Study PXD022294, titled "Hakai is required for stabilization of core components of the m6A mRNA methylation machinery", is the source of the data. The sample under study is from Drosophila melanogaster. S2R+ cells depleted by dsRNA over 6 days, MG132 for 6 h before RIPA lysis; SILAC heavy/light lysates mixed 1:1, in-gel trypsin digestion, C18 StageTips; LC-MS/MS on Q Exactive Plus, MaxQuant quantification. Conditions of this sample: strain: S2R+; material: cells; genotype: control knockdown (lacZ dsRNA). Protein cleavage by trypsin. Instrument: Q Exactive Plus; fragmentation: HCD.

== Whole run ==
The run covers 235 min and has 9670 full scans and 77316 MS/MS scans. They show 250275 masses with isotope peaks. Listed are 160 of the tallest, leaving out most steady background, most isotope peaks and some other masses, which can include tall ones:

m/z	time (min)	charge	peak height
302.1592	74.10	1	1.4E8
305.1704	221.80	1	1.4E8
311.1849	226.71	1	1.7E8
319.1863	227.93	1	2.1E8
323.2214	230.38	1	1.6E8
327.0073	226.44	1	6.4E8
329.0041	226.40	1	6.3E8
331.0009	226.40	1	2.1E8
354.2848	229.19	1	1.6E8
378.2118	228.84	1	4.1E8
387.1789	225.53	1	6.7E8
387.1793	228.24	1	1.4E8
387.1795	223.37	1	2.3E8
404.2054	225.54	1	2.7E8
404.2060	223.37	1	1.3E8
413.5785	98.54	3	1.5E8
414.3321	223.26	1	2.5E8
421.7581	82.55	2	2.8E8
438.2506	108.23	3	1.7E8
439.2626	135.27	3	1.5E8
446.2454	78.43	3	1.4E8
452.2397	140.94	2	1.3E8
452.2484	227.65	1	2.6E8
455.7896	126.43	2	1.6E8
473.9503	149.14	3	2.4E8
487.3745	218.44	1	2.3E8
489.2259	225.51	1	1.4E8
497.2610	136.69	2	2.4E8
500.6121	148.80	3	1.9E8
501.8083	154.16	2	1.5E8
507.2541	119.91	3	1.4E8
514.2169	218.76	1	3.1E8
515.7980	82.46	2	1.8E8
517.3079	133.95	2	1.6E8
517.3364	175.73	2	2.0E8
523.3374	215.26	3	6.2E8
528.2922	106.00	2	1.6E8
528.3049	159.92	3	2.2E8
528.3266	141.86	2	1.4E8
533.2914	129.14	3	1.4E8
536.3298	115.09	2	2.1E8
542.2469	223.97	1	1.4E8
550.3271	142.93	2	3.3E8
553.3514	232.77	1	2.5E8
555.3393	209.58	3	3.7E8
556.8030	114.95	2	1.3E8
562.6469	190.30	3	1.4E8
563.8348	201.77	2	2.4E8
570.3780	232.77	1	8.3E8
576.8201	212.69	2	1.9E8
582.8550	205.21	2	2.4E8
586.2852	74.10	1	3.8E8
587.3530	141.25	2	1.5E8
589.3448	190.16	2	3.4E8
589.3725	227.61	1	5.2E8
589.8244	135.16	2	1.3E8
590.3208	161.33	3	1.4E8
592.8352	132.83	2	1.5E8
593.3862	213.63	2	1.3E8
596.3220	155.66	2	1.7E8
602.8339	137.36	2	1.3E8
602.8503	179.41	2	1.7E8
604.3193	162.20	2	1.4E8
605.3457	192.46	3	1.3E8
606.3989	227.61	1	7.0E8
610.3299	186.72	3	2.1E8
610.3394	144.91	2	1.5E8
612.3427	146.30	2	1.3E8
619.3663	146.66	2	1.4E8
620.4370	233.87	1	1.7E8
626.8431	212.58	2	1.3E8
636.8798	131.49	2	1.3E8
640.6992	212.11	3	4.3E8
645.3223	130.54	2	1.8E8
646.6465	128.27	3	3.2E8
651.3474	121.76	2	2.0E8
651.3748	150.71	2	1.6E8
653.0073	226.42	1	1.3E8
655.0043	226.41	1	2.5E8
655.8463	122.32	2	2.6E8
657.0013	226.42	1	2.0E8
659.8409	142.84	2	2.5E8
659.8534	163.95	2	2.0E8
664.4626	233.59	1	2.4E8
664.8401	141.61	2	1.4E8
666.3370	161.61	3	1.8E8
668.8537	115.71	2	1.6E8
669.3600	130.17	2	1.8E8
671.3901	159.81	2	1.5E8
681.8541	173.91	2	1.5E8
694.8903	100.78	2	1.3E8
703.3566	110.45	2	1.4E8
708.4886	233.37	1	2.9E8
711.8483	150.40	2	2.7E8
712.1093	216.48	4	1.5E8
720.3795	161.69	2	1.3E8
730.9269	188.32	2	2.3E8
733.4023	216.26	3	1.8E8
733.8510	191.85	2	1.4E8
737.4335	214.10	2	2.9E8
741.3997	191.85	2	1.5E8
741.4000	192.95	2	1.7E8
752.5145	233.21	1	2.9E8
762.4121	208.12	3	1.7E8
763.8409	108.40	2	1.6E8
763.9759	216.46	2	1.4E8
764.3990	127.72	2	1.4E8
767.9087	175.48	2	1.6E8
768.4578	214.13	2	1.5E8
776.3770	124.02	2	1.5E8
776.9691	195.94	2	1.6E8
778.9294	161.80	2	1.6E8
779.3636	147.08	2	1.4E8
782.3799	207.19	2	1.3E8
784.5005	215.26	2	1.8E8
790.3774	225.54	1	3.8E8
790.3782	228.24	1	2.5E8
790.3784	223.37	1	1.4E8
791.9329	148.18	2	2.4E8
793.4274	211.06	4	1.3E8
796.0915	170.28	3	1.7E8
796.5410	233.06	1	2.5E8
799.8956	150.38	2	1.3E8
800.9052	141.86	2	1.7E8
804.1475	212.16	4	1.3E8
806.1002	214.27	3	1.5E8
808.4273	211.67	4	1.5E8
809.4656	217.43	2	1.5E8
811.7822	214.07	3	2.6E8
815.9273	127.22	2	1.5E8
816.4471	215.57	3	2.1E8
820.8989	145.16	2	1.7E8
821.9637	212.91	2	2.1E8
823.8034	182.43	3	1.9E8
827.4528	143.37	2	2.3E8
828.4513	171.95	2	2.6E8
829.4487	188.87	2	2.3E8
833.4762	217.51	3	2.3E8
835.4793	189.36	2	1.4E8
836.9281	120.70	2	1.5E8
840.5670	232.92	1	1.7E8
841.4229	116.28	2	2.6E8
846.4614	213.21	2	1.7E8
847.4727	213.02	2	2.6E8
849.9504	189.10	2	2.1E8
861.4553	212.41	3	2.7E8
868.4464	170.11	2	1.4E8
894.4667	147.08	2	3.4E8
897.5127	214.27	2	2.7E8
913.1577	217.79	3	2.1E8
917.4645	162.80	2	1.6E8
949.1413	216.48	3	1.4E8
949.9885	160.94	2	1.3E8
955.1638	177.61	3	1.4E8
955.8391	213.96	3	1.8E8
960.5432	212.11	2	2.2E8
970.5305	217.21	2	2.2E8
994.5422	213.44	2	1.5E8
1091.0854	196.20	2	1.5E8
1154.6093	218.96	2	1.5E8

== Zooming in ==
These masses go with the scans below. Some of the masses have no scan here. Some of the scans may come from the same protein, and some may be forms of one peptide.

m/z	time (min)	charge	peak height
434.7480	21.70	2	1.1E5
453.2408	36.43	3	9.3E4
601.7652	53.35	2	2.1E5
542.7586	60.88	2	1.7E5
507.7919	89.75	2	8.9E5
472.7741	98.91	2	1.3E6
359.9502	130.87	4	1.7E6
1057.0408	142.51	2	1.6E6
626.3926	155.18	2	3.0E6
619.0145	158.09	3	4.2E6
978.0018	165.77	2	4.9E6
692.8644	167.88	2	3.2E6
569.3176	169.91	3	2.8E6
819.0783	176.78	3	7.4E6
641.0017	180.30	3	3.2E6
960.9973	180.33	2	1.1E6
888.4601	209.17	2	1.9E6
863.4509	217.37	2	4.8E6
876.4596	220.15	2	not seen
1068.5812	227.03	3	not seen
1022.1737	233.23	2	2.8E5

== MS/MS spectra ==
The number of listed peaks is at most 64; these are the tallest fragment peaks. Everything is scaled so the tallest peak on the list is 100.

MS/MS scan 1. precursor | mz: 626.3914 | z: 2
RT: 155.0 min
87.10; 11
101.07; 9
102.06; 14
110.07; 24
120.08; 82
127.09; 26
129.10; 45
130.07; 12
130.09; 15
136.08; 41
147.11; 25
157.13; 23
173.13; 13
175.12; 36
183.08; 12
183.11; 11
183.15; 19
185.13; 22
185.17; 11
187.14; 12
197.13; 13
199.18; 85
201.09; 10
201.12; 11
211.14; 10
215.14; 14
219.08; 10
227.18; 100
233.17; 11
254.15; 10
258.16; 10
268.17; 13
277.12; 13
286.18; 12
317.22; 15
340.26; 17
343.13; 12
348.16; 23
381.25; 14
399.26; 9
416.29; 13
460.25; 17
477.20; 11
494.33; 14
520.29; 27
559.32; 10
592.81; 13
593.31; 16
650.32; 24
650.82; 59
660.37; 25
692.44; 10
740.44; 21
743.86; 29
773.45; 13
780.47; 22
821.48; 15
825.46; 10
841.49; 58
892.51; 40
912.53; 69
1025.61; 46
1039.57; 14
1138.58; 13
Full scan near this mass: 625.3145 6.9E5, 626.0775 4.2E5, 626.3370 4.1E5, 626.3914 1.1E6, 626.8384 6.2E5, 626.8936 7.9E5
Candidate sequences:
1. ILIATLPQNLR [0.99]
Source protein: Interleukin enhancer-binding factor 2 homolog (CG5641, Q9VG73)
Fragment annotation:
175.12	y1
740.44	y6
841.49	y7
912.53	y8
1025.61	y9
227.18	b2
340.26	b3
494.33	b5-H2O
199.18	a2
268.17	int IAT-H2O
286.18	int IAT
399.26	int LIAT
101.07	imm(Q)

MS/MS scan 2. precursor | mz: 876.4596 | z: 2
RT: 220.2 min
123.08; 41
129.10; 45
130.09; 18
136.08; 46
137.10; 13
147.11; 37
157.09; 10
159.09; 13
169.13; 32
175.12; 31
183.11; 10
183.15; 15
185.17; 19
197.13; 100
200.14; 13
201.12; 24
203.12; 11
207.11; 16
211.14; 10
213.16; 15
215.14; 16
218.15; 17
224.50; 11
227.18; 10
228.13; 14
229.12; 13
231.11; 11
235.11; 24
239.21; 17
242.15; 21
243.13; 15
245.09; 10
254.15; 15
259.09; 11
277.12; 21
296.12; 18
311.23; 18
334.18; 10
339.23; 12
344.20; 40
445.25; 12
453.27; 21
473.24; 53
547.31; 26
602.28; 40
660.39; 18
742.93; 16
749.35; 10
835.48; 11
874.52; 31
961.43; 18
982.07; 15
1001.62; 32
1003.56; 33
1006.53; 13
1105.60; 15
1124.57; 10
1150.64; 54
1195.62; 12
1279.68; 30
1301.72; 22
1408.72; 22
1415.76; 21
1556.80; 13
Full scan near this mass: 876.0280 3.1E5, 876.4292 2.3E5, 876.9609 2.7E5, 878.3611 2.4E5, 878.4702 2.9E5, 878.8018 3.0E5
Candidate sequences:
1. (+26.02)-LGFEEFETLLSEIAK [0.90]
Source protein: Calpain-A (CalpA, Q11002)
Fragment annotation:
147.11	y1
218.15	y2
547.31	y5
660.39	y6
874.52	y8
1003.56	y9
1150.64	y10
1279.68	y11
1408.72	y12
197.13	b2
344.20	b3
473.24	b4
602.28	b5
749.35	b6
129.10	y1-H2O
130.09	y1-NH3
200.14	y2-H2O
201.12	y2-NH3
961.43	b8-H2O
169.13	a2
445.25	a4
215.14	int TL
227.18	int LL
243.13	int EI
259.09	int EE
277.12	int FE

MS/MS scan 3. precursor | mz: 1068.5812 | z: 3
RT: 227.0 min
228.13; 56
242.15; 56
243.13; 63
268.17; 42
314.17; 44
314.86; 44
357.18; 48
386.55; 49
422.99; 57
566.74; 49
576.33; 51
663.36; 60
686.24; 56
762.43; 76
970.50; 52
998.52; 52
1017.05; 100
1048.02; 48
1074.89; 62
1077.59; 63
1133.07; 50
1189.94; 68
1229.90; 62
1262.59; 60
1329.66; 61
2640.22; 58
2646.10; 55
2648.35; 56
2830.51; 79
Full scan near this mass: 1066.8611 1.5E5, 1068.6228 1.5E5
Candidate sequences: unidentified

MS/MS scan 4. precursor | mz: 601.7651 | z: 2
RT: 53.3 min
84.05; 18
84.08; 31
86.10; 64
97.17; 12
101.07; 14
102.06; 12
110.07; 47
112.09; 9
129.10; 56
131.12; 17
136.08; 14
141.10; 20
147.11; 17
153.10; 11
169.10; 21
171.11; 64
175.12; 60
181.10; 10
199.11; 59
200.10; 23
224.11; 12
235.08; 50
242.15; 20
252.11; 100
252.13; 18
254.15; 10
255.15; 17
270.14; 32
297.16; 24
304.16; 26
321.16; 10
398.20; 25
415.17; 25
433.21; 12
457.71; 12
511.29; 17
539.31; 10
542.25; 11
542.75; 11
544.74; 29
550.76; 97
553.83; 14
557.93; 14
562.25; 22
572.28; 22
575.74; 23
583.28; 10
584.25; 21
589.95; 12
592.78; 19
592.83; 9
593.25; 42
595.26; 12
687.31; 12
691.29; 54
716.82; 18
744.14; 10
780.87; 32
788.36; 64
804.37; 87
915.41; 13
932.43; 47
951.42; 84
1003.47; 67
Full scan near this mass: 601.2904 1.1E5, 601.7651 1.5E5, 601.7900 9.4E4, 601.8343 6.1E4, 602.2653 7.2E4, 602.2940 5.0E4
Candidate sequences:
1. NHYTDAYYR [0.99]
Source protein: Transcription initiation factor TFIID subunit 2 (Taf2, Q24325)
Fragment annotation:
175.12	y1
572.28	y4
687.31	y5
788.36	y6
951.42	y7
544.74	y8^2
252.11	b2
415.17	b3
321.16	y2-NH3
235.08	b2-NH3
224.11	a2
593.25	p-NH3^2
110.07	imm(H)
112.09	imm(R-NH3)
136.08	imm(Y)

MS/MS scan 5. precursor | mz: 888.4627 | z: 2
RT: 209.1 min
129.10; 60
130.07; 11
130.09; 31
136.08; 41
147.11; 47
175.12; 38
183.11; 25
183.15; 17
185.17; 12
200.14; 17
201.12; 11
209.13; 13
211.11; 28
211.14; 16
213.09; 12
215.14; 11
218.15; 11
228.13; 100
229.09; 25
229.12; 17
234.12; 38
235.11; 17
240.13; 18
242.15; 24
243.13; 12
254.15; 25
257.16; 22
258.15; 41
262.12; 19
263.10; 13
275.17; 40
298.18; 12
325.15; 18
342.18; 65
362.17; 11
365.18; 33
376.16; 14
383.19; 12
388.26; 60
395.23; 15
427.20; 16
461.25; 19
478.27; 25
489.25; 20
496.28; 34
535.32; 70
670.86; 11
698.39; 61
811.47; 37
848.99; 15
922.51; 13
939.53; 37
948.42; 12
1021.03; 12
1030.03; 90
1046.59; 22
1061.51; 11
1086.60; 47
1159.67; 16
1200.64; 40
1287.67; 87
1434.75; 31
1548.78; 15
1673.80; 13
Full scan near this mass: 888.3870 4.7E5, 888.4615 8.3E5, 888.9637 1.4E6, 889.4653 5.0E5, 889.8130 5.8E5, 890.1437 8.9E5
Candidate sequences:
1. LNNFSNFQLYFLQK [0.99]
Source protein: Transcription initiation factor TFIID subunit 2 (Taf2, Q24325)
Fragment annotation:
147.11	y1
275.17	y2
388.26	y3
535.32	y4
698.39	y5
811.47	y6
939.53	y7
1086.60	y8
1200.64	y9
1287.67	y10
1434.75	y11
1548.78	y12
228.13	b2
342.18	b3
489.25	b4
129.10	y1-H2O
130.09	y1-NH3
257.16	y2-H2O
258.15	y2-NH3
922.51	y7-NH3
211.11	b2-NH3
325.15	b3-NH3
948.42	b8-NH3
1061.51	b9-NH3
200.14	a2
461.25	a4
229.09	int NN
234.12	int NF-CO
235.11	int FS
242.15	int QL
262.12	int NF
376.16	int NNF
136.08	imm(Y)

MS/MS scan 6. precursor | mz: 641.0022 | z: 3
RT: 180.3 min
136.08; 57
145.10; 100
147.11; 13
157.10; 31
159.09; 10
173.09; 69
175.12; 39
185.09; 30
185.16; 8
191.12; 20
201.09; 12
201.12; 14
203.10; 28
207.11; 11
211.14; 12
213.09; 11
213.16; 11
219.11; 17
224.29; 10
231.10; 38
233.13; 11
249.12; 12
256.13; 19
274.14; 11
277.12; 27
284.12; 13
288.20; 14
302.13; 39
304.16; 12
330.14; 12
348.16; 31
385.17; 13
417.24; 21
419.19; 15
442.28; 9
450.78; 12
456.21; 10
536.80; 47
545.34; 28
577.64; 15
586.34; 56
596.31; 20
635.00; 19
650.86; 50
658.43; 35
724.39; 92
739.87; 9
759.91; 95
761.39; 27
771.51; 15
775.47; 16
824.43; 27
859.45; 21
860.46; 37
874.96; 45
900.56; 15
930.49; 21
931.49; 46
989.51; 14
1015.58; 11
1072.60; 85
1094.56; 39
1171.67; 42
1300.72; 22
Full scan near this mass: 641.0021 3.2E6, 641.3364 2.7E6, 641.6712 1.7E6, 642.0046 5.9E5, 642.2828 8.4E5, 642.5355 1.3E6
Candidate sequences:
1. TATEAFEVGDEIIKLER [0.99]
Source protein: Transcription initiation factor TFIID subunit 2 (Taf2, Q24325)
Fragment annotation:
175.12	y1
304.16	y2
417.24	y3
545.34	y4
658.43	y5
771.51	y6
900.56	y7
450.78	y7^2
1015.58	y8
1072.60	y9
536.80	y9^2
1171.67	y10
586.34	y10^2
1300.72	y11
650.86	y11^2
724.39	y12^2
759.91	y13^2
824.43	y14^2
874.96	y15^2
173.09	b2
274.14	b3
256.13	b3-H2O
385.17	b4-H2O
456.21	b5-H2O
145.10	a2
635.00	p-H2O^3
157.10	int VG
191.12	int AF-CO
201.09	int EA
203.10	int TE-CO
213.09	int TE-H2O
219.11	int AF
231.10	int TE
249.12	int FE-CO
277.12	int FE
284.12	int ATE-H2O
302.13	int ATE
330.14	int EAF-H2O
348.16	int EAF

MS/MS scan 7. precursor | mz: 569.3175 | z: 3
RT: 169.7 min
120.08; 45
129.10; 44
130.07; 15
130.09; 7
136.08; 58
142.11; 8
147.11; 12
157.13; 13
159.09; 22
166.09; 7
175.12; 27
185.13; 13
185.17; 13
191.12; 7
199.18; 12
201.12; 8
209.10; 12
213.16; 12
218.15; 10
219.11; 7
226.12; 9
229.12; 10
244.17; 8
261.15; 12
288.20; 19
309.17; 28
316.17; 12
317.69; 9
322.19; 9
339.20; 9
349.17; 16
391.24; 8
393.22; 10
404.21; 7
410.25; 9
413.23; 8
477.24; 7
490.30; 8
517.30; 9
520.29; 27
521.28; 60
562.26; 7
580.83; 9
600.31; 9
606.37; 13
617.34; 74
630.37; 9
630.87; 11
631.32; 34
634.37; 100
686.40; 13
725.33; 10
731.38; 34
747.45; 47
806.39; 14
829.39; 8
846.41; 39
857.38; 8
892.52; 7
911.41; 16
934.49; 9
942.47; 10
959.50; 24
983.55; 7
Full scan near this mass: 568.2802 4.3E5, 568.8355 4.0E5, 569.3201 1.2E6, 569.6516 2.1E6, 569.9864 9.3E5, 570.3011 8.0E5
Candidate sequences:
1. HALAQLLIDNPPFTR [0.99]
Source protein: Transcription initiation factor TFIID subunit 2 (Taf2, Q24325)
Fragment annotation:
175.12	y1
520.29	y4
617.34	y5
309.17	y5^2
731.38	y6
846.41	y7
959.50	y8
209.10	b2
322.19	b3
393.22	b4
521.28	b5
261.15	b5^2
634.37	b6
317.69	b6^2
747.45	b7
600.31	y5-NH3
829.39	y7-NH3
942.47	y8-NH3
606.37	a6
157.13	int AL-CO
185.13	int AL
201.12	int ID-CO
229.12	int ID
120.08	imm(F)

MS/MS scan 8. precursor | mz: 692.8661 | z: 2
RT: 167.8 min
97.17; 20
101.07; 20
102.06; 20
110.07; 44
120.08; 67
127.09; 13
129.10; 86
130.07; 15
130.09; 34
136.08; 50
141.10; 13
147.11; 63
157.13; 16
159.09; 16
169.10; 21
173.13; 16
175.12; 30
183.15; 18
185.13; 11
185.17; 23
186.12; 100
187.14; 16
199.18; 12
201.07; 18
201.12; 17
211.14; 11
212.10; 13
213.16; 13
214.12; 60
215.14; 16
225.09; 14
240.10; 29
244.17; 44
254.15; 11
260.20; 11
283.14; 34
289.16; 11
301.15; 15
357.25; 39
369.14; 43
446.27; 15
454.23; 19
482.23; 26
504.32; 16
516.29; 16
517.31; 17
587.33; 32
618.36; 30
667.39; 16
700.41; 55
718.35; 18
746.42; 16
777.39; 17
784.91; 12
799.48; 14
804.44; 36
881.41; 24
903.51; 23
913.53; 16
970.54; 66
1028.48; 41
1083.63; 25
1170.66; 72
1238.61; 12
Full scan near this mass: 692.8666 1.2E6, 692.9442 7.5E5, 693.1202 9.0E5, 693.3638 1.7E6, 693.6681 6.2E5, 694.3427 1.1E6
Candidate sequences:
1. (-17.03)-QQEIVHYFPIK [0.99]
Source protein: Transcription initiation factor TFIID subunit 2 (Taf2, Q24325)
Fragment annotation:
147.11	y1
260.20	y2
357.25	y3
504.32	y4
667.39	y5
804.44	y6
903.51	y7
240.10	b2
369.14	b3
482.23	b4
718.35	b6
881.41	b7
1028.48	b8
1238.61	b10
129.10	y1-H2O
130.09	y1-NH3
212.10	a2
454.23	a4
101.07	imm(Q)
102.06	imm(E)
110.07	imm(H)
120.08	imm(F)
136.08	imm(Y)

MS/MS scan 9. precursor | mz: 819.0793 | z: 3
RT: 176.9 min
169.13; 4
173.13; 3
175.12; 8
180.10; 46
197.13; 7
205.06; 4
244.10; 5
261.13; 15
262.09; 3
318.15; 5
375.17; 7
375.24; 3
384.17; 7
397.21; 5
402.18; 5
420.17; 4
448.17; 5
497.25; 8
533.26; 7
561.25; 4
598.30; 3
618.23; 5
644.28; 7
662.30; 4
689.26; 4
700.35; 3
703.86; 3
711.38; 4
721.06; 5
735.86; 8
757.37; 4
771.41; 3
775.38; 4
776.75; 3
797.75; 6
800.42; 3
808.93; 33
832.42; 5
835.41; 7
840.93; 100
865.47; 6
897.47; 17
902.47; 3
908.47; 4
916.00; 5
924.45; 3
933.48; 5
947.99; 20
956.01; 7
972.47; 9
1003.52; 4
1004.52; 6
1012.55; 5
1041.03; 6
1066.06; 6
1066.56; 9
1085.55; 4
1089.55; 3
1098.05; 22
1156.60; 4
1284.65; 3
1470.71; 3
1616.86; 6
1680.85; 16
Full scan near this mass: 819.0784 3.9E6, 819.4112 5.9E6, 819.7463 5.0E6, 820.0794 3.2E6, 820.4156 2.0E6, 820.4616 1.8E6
Candidate sequences: unknown

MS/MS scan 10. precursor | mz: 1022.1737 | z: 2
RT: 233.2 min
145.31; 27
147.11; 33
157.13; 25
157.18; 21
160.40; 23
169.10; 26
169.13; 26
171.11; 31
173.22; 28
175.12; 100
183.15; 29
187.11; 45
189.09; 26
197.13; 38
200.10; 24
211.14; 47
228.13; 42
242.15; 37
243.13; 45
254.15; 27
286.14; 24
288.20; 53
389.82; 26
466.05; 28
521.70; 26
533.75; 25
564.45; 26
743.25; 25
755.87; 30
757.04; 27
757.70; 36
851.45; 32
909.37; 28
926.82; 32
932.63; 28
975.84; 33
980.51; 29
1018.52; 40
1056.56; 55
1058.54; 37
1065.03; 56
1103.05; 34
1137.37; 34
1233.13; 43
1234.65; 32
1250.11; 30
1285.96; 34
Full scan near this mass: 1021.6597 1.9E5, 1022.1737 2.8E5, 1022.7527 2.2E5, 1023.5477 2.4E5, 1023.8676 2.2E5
Candidate sequences: not identified

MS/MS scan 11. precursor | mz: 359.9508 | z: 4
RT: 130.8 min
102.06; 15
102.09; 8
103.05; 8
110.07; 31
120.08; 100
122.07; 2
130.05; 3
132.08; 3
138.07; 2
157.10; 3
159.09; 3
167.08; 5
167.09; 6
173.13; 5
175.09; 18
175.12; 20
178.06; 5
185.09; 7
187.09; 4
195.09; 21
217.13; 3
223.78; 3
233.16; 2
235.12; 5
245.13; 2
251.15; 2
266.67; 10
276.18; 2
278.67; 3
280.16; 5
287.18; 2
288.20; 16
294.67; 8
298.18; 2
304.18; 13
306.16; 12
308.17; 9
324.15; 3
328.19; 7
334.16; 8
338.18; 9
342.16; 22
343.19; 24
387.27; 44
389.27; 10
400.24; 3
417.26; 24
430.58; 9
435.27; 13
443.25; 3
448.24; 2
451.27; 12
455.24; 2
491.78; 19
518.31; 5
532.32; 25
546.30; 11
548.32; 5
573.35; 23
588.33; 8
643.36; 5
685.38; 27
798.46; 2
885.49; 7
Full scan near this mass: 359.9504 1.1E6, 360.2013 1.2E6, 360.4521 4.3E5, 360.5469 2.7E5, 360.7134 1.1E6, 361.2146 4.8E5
Candidate sequences:
1. FGHLPSLPHIYR [0.99]
Source protein: Transcription initiation factor TFIID subunit 2 (Taf2, Q24325)
Fragment annotation:
175.12	y1
338.18	y2
451.27	y3
588.33	y4
294.67	y4^2
685.38	y5
343.19	y5^2
798.46	y6
885.49	y7
443.25	y7^2
491.78	y8^2
328.19	y8^3
548.32	y9^2
430.58	y11^3
342.16	b3
455.24	b4
187.09	b2-H2O
324.15	b3-H2O
157.10	int PS-CO
167.08	int PS-H2O
167.09	int GH-CO
185.09	int PS
195.09	int GH
235.12	int PH
251.15	int HL
280.16	int LPS-H2O
298.18	int LPS
308.17	int GHL
110.07	imm(H)
120.08	imm(F)
Apparently also in the isolation window: RFLEPFLR, 3+, precursor 359.88. Ions: y2 288.20, b2 304.18, b3 417.26, y3 435.27, y4 532.32, b4 546.30, b5 643.36

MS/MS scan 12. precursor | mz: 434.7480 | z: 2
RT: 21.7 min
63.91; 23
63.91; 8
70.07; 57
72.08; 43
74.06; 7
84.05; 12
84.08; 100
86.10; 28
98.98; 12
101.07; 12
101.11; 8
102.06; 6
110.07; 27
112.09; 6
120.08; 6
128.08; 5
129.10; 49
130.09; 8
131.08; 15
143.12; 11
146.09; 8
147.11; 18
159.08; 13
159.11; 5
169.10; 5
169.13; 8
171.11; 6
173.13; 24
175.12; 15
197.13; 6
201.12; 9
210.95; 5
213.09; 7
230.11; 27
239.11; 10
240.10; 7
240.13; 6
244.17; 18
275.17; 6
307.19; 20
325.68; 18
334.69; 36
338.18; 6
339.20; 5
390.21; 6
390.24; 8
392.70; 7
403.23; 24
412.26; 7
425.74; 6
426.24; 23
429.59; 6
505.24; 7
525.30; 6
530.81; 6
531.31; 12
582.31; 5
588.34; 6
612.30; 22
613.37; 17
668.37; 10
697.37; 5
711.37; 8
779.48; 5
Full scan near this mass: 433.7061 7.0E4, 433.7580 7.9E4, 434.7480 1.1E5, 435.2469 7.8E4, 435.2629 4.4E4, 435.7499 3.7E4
Candidate sequences:
1. SLHTVSPK [0.80]
2. something unlisted [0.20]
Source protein: Transcription initiation factor TFIID subunit 2 (Taf2, Q24325), if the peptide is right
Fragment annotation:
147.11	y1
244.17	y2
531.31	y5
668.37	y6
334.69	y6^2
201.12	b2
338.18	b3
129.10	y1-H2O
130.09	y1-NH3
412.26	y4-H2O
325.68	y6-H2O^2
173.13	a2
425.74	p-H2O^2
70.07	imm(P)
72.08	imm(V)
74.06	imm(T)
84.08	imm(K-NH3)
86.10	imm(L/I)
101.11	imm(K)
110.07	imm(H)

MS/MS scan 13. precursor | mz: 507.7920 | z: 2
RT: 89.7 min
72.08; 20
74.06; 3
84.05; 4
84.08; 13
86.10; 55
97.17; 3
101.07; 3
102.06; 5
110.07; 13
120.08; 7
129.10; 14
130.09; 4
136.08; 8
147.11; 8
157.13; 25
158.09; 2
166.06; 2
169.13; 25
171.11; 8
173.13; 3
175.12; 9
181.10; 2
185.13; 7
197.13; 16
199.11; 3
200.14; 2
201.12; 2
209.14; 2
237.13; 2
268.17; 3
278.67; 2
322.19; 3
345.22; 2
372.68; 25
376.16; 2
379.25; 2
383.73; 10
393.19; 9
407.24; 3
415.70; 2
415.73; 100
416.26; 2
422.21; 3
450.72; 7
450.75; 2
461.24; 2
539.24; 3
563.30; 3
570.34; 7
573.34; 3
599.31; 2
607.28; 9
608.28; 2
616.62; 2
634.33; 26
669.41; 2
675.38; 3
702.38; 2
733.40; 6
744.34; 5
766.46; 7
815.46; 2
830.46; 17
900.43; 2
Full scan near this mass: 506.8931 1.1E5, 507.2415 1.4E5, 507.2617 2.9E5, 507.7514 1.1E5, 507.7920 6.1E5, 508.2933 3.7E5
Candidate sequences:
1. AIPVAM(+15.99)AGLR [0.99]
Source protein: Transcription initiation factor TFIID subunit 2 (Taf2, Q24325)
Fragment annotation:
175.12	y1
345.22	y3
416.26	y4
563.30	y5
634.33	y6
733.40	y7
830.46	y8
415.73	y8^2
185.13	b2
158.09	y1-NH3
570.34	y6-CH4SO
669.41	y7-CH4SO
766.46	y8-CH4SO
383.73	y8-CH4SO^2
157.13	a2
169.13	int PV-CO
171.11	int VA
197.13	int PV
268.17	int PVA
72.08	imm(V)
86.10	imm(L/I)

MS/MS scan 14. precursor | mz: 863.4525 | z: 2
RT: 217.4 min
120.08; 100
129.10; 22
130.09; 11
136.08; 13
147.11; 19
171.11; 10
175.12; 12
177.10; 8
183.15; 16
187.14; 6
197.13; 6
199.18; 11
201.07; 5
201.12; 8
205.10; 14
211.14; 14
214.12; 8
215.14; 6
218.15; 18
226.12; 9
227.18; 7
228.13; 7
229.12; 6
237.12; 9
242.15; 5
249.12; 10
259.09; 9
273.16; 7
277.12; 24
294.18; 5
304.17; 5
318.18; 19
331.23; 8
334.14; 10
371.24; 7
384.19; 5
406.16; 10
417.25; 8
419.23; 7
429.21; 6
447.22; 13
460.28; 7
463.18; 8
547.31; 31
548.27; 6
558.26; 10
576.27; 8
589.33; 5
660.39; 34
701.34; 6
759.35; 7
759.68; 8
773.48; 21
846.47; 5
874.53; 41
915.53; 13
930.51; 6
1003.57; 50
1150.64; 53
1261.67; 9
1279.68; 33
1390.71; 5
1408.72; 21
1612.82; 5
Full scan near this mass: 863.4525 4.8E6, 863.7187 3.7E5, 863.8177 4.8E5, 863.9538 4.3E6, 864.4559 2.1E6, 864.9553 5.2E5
Against scan 2, this peptide measures about 26.01 Da lighter. Shared peaks include that scan's y2, y5, y6, y8, y9, y10, y11 and y12. Shifted by that mass: that scan's b2 to 171.11, b3 to 318.18, b4 to 447.22, b5 to 576.27.
Candidate sequences:
1. LGFEEFETLLSEIAK [0.99]
Source protein: Calpain-A (CalpA, Q11002)
Fragment annotation:
147.11	y1
218.15	y2
331.23	y3
460.28	y4
547.31	y5
660.39	y6
773.48	y7
874.53	y8
1003.57	y9
1150.64	y10
1279.68	y11
1408.72	y12
1612.82	y14
171.11	b2
318.18	b3
447.22	b4
576.27	b5
129.10	y1-H2O
130.09	y1-NH3
201.12	y2-NH3
1261.67	y11-H2O
1390.71	y12-H2O
429.21	b4-H2O
558.26	b5-H2O
419.23	a4
548.27	a5
177.10	int GF-CO
187.14	int TL-CO
197.13	int TL-H2O
199.18	int LL-CO
205.10	int GF
215.14	int TL
227.18	int LL
249.12	int FE-CO
259.09	int EE
277.12	int FE
334.14	int GFE
406.16	int FEE
463.18	int GFEE
120.08	imm(F)

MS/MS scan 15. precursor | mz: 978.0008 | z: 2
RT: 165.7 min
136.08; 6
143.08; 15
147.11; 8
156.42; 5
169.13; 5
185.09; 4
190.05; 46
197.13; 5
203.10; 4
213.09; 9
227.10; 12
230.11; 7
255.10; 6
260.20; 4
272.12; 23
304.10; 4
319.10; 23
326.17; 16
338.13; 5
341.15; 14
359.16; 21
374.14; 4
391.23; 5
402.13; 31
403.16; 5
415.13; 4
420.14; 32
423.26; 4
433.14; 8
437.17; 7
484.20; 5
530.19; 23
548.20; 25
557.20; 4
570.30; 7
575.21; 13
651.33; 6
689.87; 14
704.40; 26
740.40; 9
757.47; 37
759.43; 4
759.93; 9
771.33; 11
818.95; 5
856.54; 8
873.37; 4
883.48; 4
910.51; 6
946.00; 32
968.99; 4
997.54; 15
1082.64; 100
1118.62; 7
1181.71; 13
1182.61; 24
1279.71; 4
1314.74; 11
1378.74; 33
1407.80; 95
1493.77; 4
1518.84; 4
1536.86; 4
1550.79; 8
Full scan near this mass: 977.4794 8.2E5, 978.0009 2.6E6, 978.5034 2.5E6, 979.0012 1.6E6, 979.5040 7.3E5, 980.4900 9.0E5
Candidate sequences:
1. (+42.01)-M(+15.99)ETQPEVPEVPLRPFK [0.99]
Source protein: Transcription initiation factor TFIID subunit 2 (Taf2, Q24325)
Fragment annotation:
147.11	y1
391.23	y3
757.47	y6
856.54	y7
1082.64	y9
1181.71	y10
1407.80	y12
704.40	y12^2
818.95	y14^2
883.48	y15^2
190.05	b1
319.10	b2
420.14	b3
548.20	b4
873.37	b7
1518.84	y13-NH3
759.43	y13-H2O^2
255.10	b2-CH4SO
402.13	b3-H2O
484.20	b4-CH4SO
530.19	b4-H2O
946.00	p-CH4SO^2
968.99	p-H2O^2
169.13	int VP-CO
197.13	int VP
227.10	int PE
230.11	int TQ
326.17	int PEV
341.15	int ETQ-H2O
359.16	int ETQ
651.33	int PEVPEV

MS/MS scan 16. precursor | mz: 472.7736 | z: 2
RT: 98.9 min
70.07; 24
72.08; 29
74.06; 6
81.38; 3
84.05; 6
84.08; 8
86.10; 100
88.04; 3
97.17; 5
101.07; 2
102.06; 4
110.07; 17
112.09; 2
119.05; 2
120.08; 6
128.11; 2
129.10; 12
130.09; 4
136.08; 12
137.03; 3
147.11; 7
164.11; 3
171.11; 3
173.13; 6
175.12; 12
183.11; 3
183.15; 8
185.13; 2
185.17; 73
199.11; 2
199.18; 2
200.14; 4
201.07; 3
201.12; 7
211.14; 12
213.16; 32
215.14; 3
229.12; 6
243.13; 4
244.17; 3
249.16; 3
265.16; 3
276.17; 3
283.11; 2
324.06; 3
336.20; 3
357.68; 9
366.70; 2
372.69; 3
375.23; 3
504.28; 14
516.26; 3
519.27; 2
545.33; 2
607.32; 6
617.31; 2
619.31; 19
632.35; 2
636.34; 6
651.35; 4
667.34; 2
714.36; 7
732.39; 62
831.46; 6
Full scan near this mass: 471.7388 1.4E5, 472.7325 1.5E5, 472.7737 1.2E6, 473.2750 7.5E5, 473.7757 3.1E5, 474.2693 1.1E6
Candidate sequences:
1. LVLDEVTR [0.99]
Source protein: Transcription initiation factor TFIID subunit 2 (Taf2, Q24325)
Fragment annotation:
175.12	y1
276.17	y2
375.23	y3
504.28	y4
619.31	y5
732.39	y6
366.70	y6^2
831.46	y7
213.16	b2
185.17	a2
173.13	int VT-CO
183.11	int VT-H2O
201.12	int VT
229.12	int LD
72.08	imm(V)
74.06	imm(T)
84.05	imm(E-H2O)
86.10	imm(L/I)
88.04	imm(D)
102.06	imm(E)
112.09	imm(R-NH3)

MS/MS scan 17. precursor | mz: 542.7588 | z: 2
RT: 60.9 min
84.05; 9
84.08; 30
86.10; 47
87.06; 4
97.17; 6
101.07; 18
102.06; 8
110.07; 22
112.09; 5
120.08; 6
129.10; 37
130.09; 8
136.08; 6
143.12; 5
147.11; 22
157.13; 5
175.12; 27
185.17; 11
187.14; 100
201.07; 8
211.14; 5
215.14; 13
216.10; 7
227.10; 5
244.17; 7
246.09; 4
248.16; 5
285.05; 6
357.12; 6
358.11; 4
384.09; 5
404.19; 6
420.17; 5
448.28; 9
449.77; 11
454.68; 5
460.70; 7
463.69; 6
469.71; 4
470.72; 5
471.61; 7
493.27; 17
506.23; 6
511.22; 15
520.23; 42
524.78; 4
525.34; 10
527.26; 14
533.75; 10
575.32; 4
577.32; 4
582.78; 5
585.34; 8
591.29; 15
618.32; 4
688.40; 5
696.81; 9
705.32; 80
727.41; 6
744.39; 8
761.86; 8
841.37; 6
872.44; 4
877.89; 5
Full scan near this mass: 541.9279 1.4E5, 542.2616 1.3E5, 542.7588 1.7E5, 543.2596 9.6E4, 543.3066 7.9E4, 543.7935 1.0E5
Candidate sequences:
1. C(+125.05)EAAHSLTK [0.99]
Source protein: Transcription initiation factor TFIID subunit 2 (Taf2, Q24325)
Fragment annotation:
147.11	y1
248.16	y2
448.28	y4
585.34	y5
727.41	y7
358.11	b2
469.71	b8^2
129.10	y1-H2O
130.09	y1-NH3
460.70	b8-H2O^2
201.07	a1
533.75	p-H2O^2
84.05	imm(E-H2O)
84.08	imm(K-NH3)
86.10	imm(L/I)
102.06	imm(E)
110.07	imm(H)

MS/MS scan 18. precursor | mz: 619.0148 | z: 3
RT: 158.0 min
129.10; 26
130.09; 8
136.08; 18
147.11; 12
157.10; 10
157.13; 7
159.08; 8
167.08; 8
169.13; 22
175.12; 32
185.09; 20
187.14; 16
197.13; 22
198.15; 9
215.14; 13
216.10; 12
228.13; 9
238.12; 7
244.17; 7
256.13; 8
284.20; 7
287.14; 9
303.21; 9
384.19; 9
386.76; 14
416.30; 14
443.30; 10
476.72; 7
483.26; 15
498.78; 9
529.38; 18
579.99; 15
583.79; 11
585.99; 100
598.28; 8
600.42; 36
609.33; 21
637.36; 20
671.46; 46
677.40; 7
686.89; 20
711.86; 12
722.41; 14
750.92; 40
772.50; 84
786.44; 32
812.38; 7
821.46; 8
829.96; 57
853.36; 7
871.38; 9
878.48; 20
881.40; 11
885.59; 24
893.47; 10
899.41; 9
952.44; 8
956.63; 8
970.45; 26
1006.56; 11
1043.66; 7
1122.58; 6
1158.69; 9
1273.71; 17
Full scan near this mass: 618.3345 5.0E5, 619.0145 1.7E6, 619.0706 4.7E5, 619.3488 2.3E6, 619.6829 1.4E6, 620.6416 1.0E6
Candidate sequences:
1. VPSAGAVDDSALTAALLKR [0.99]
Source protein: Interleukin enhancer-binding factor 2 homolog (CG5641, Q9VG73)
Fragment annotation:
175.12	y1
303.21	y2
416.30	y3
529.38	y4
600.42	y5
671.46	y6
772.50	y7
386.76	y7^2
885.59	y8
443.30	y8^2
956.63	y9
1043.66	y10
1158.69	y11
1273.71	y12
637.36	y12^2
686.89	y13^2
722.41	y14^2
750.92	y15^2
786.44	y16^2
829.96	y17^2
878.48	y18^2
585.99	y18^3
197.13	b2
483.26	b6
812.38	b9
899.41	b10
970.45	b11
881.40	b10-H2O
952.44	b11-H2O
169.13	a2
157.10	int PS-CO
159.08	int SA
167.08	int PS-H2O
185.09	int PS
187.14	int LT-CO
215.14	int LT
216.10	int SAG
228.13	int GAV
238.12	int PSA-H2O
256.13	int PSA
287.14	int SAGA
384.19	int PSAGA

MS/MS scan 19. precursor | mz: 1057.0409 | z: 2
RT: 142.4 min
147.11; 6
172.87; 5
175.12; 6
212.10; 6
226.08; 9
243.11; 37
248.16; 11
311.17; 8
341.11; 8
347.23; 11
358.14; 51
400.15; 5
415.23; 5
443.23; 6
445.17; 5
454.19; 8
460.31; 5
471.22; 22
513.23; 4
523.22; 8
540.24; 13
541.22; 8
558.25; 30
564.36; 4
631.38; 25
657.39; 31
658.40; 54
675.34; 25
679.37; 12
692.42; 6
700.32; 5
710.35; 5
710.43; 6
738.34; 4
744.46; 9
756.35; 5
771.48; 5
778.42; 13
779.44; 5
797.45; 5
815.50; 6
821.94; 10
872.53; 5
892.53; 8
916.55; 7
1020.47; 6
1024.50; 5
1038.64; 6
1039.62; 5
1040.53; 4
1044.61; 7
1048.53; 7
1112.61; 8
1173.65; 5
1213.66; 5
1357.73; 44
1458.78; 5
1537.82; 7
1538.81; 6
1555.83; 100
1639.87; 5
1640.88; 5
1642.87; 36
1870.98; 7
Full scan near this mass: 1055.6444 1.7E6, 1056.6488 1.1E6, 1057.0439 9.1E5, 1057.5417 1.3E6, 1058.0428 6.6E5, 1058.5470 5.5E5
Candidate sequences:
1. NQDLSPTPSEQTAIGNLVTK [0.99]
Source protein: Interleukin enhancer-binding factor 2 homolog (CG5641, Q9VG73)
Fragment annotation:
147.11	y1
248.16	y2
347.23	y3
460.31	y4
631.38	y6
744.46	y7
815.50	y8
916.55	y9
1044.61	y10
1173.65	y11
1357.73	y13
679.37	y13^2
1458.78	y14
1555.83	y15
778.42	y15^2
1642.87	y16
821.94	y16^2
1870.98	y18
243.11	b2
358.14	b3
471.22	b4
558.25	b5
756.35	b7
1537.82	y15-H2O
1538.81	y15-NH3
226.08	b2-NH3
341.11	b3-NH3
454.19	b4-NH3
540.24	b5-H2O
541.22	b5-NH3
738.34	b7-H2O
443.23	a4
1048.53	p-NH3^2

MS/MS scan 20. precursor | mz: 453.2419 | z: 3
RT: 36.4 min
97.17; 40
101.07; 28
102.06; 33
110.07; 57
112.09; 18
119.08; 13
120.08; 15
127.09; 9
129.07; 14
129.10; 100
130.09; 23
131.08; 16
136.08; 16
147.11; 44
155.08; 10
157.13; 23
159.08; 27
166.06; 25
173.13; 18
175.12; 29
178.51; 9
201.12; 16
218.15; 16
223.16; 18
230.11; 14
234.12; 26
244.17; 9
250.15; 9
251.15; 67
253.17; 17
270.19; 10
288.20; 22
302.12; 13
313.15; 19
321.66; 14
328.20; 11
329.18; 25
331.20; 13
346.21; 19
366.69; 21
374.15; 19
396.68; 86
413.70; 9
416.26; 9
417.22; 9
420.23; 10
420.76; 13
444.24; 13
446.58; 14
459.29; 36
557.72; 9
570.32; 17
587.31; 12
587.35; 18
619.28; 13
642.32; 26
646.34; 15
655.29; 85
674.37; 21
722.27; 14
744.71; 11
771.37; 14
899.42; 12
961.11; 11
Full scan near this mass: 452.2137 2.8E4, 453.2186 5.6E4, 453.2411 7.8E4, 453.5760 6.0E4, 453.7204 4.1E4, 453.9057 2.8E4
Candidate sequences:
1. LREQDEQLQAK [0.99]
Source protein: LD23155p (Rbpn-5, Q9W2M0)
Fragment annotation:
147.11	y1
218.15	y2
346.21	y3
459.29	y4
587.35	y5
270.19	b2
642.32	b5
321.66	b5^2
771.37	b6
899.42	b7
129.10	y1-H2O
130.09	y1-NH3
201.12	y2-NH3
328.20	y3-H2O
329.18	y3-NH3
570.32	y5-NH3
253.17	b2-NH3
127.09	b2-NH3^2
313.15	b5-NH3^2
101.07	imm(Q)
102.06	imm(E)
112.09	imm(R-NH3)

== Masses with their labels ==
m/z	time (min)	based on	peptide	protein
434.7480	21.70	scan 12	SLHTVSPK (uncertain)	Taf2, if the peptide is right
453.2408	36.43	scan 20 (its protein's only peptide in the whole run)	LREQDEQLQAK	Rbpn-5 (rests on one peptide)
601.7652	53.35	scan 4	NHYTDAYYR	Taf2
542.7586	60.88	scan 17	C(+125.05)EAAHSLTK	Taf2
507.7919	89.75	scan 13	AIPVAM(+15.99)AGLR	Taf2
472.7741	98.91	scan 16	LVLDEVTR	Taf2
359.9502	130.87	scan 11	FGHLPSLPHIYR	Taf2
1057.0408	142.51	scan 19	NQDLSPTPSEQTAIGNLVTK	CG5641
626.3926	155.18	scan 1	ILIATLPQNLR	CG5641
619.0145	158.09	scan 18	VPSAGAVDDSALTAALLKR	CG5641
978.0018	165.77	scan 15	(+42.01)-M(+15.99)ETQPEVPEVPLRPFK	Taf2
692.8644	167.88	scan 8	(-17.03)-QQEIVHYFPIK	Taf2
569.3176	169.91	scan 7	HALAQLLIDNPPFTR	Taf2
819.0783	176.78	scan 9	no label	-
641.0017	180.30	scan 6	TATEAFEVGDEIIKLER	Taf2
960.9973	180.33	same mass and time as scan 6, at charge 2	TATEAFEVGDEIIKLER	Taf2
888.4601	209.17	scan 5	LNNFSNFQLYFLQK	Taf2
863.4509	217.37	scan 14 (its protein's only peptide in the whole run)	LGFEEFETLLSEIAK	CalpA (rests on one peptide)
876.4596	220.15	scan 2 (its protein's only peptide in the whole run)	(+26.02)-LGFEEFETLLSEIAK	CalpA (rests on one peptide)
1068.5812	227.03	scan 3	no label	-
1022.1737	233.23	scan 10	no label	-

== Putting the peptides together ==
- Scans 1, 18 and 19: 3 peptides of Interleukin enhancer-binding factor 2 homolog (CG5641, Q9VG73). These scans cover residues 42-80 and 182-192 of its 396 residues.
- Scans 4, 5, 6, 7, 8, 11, 13, 15, 16 and 17: 10 peptides of Transcription initiation factor TFIID subunit 2 (Taf2, Q24325). These scans cover residues 1-16, 429-439, 699-707, 741-764, 790-798, 833-840, 869-880, 929-943 and 1053-1069 of its 1221 residues. Scan 12 may belong here too.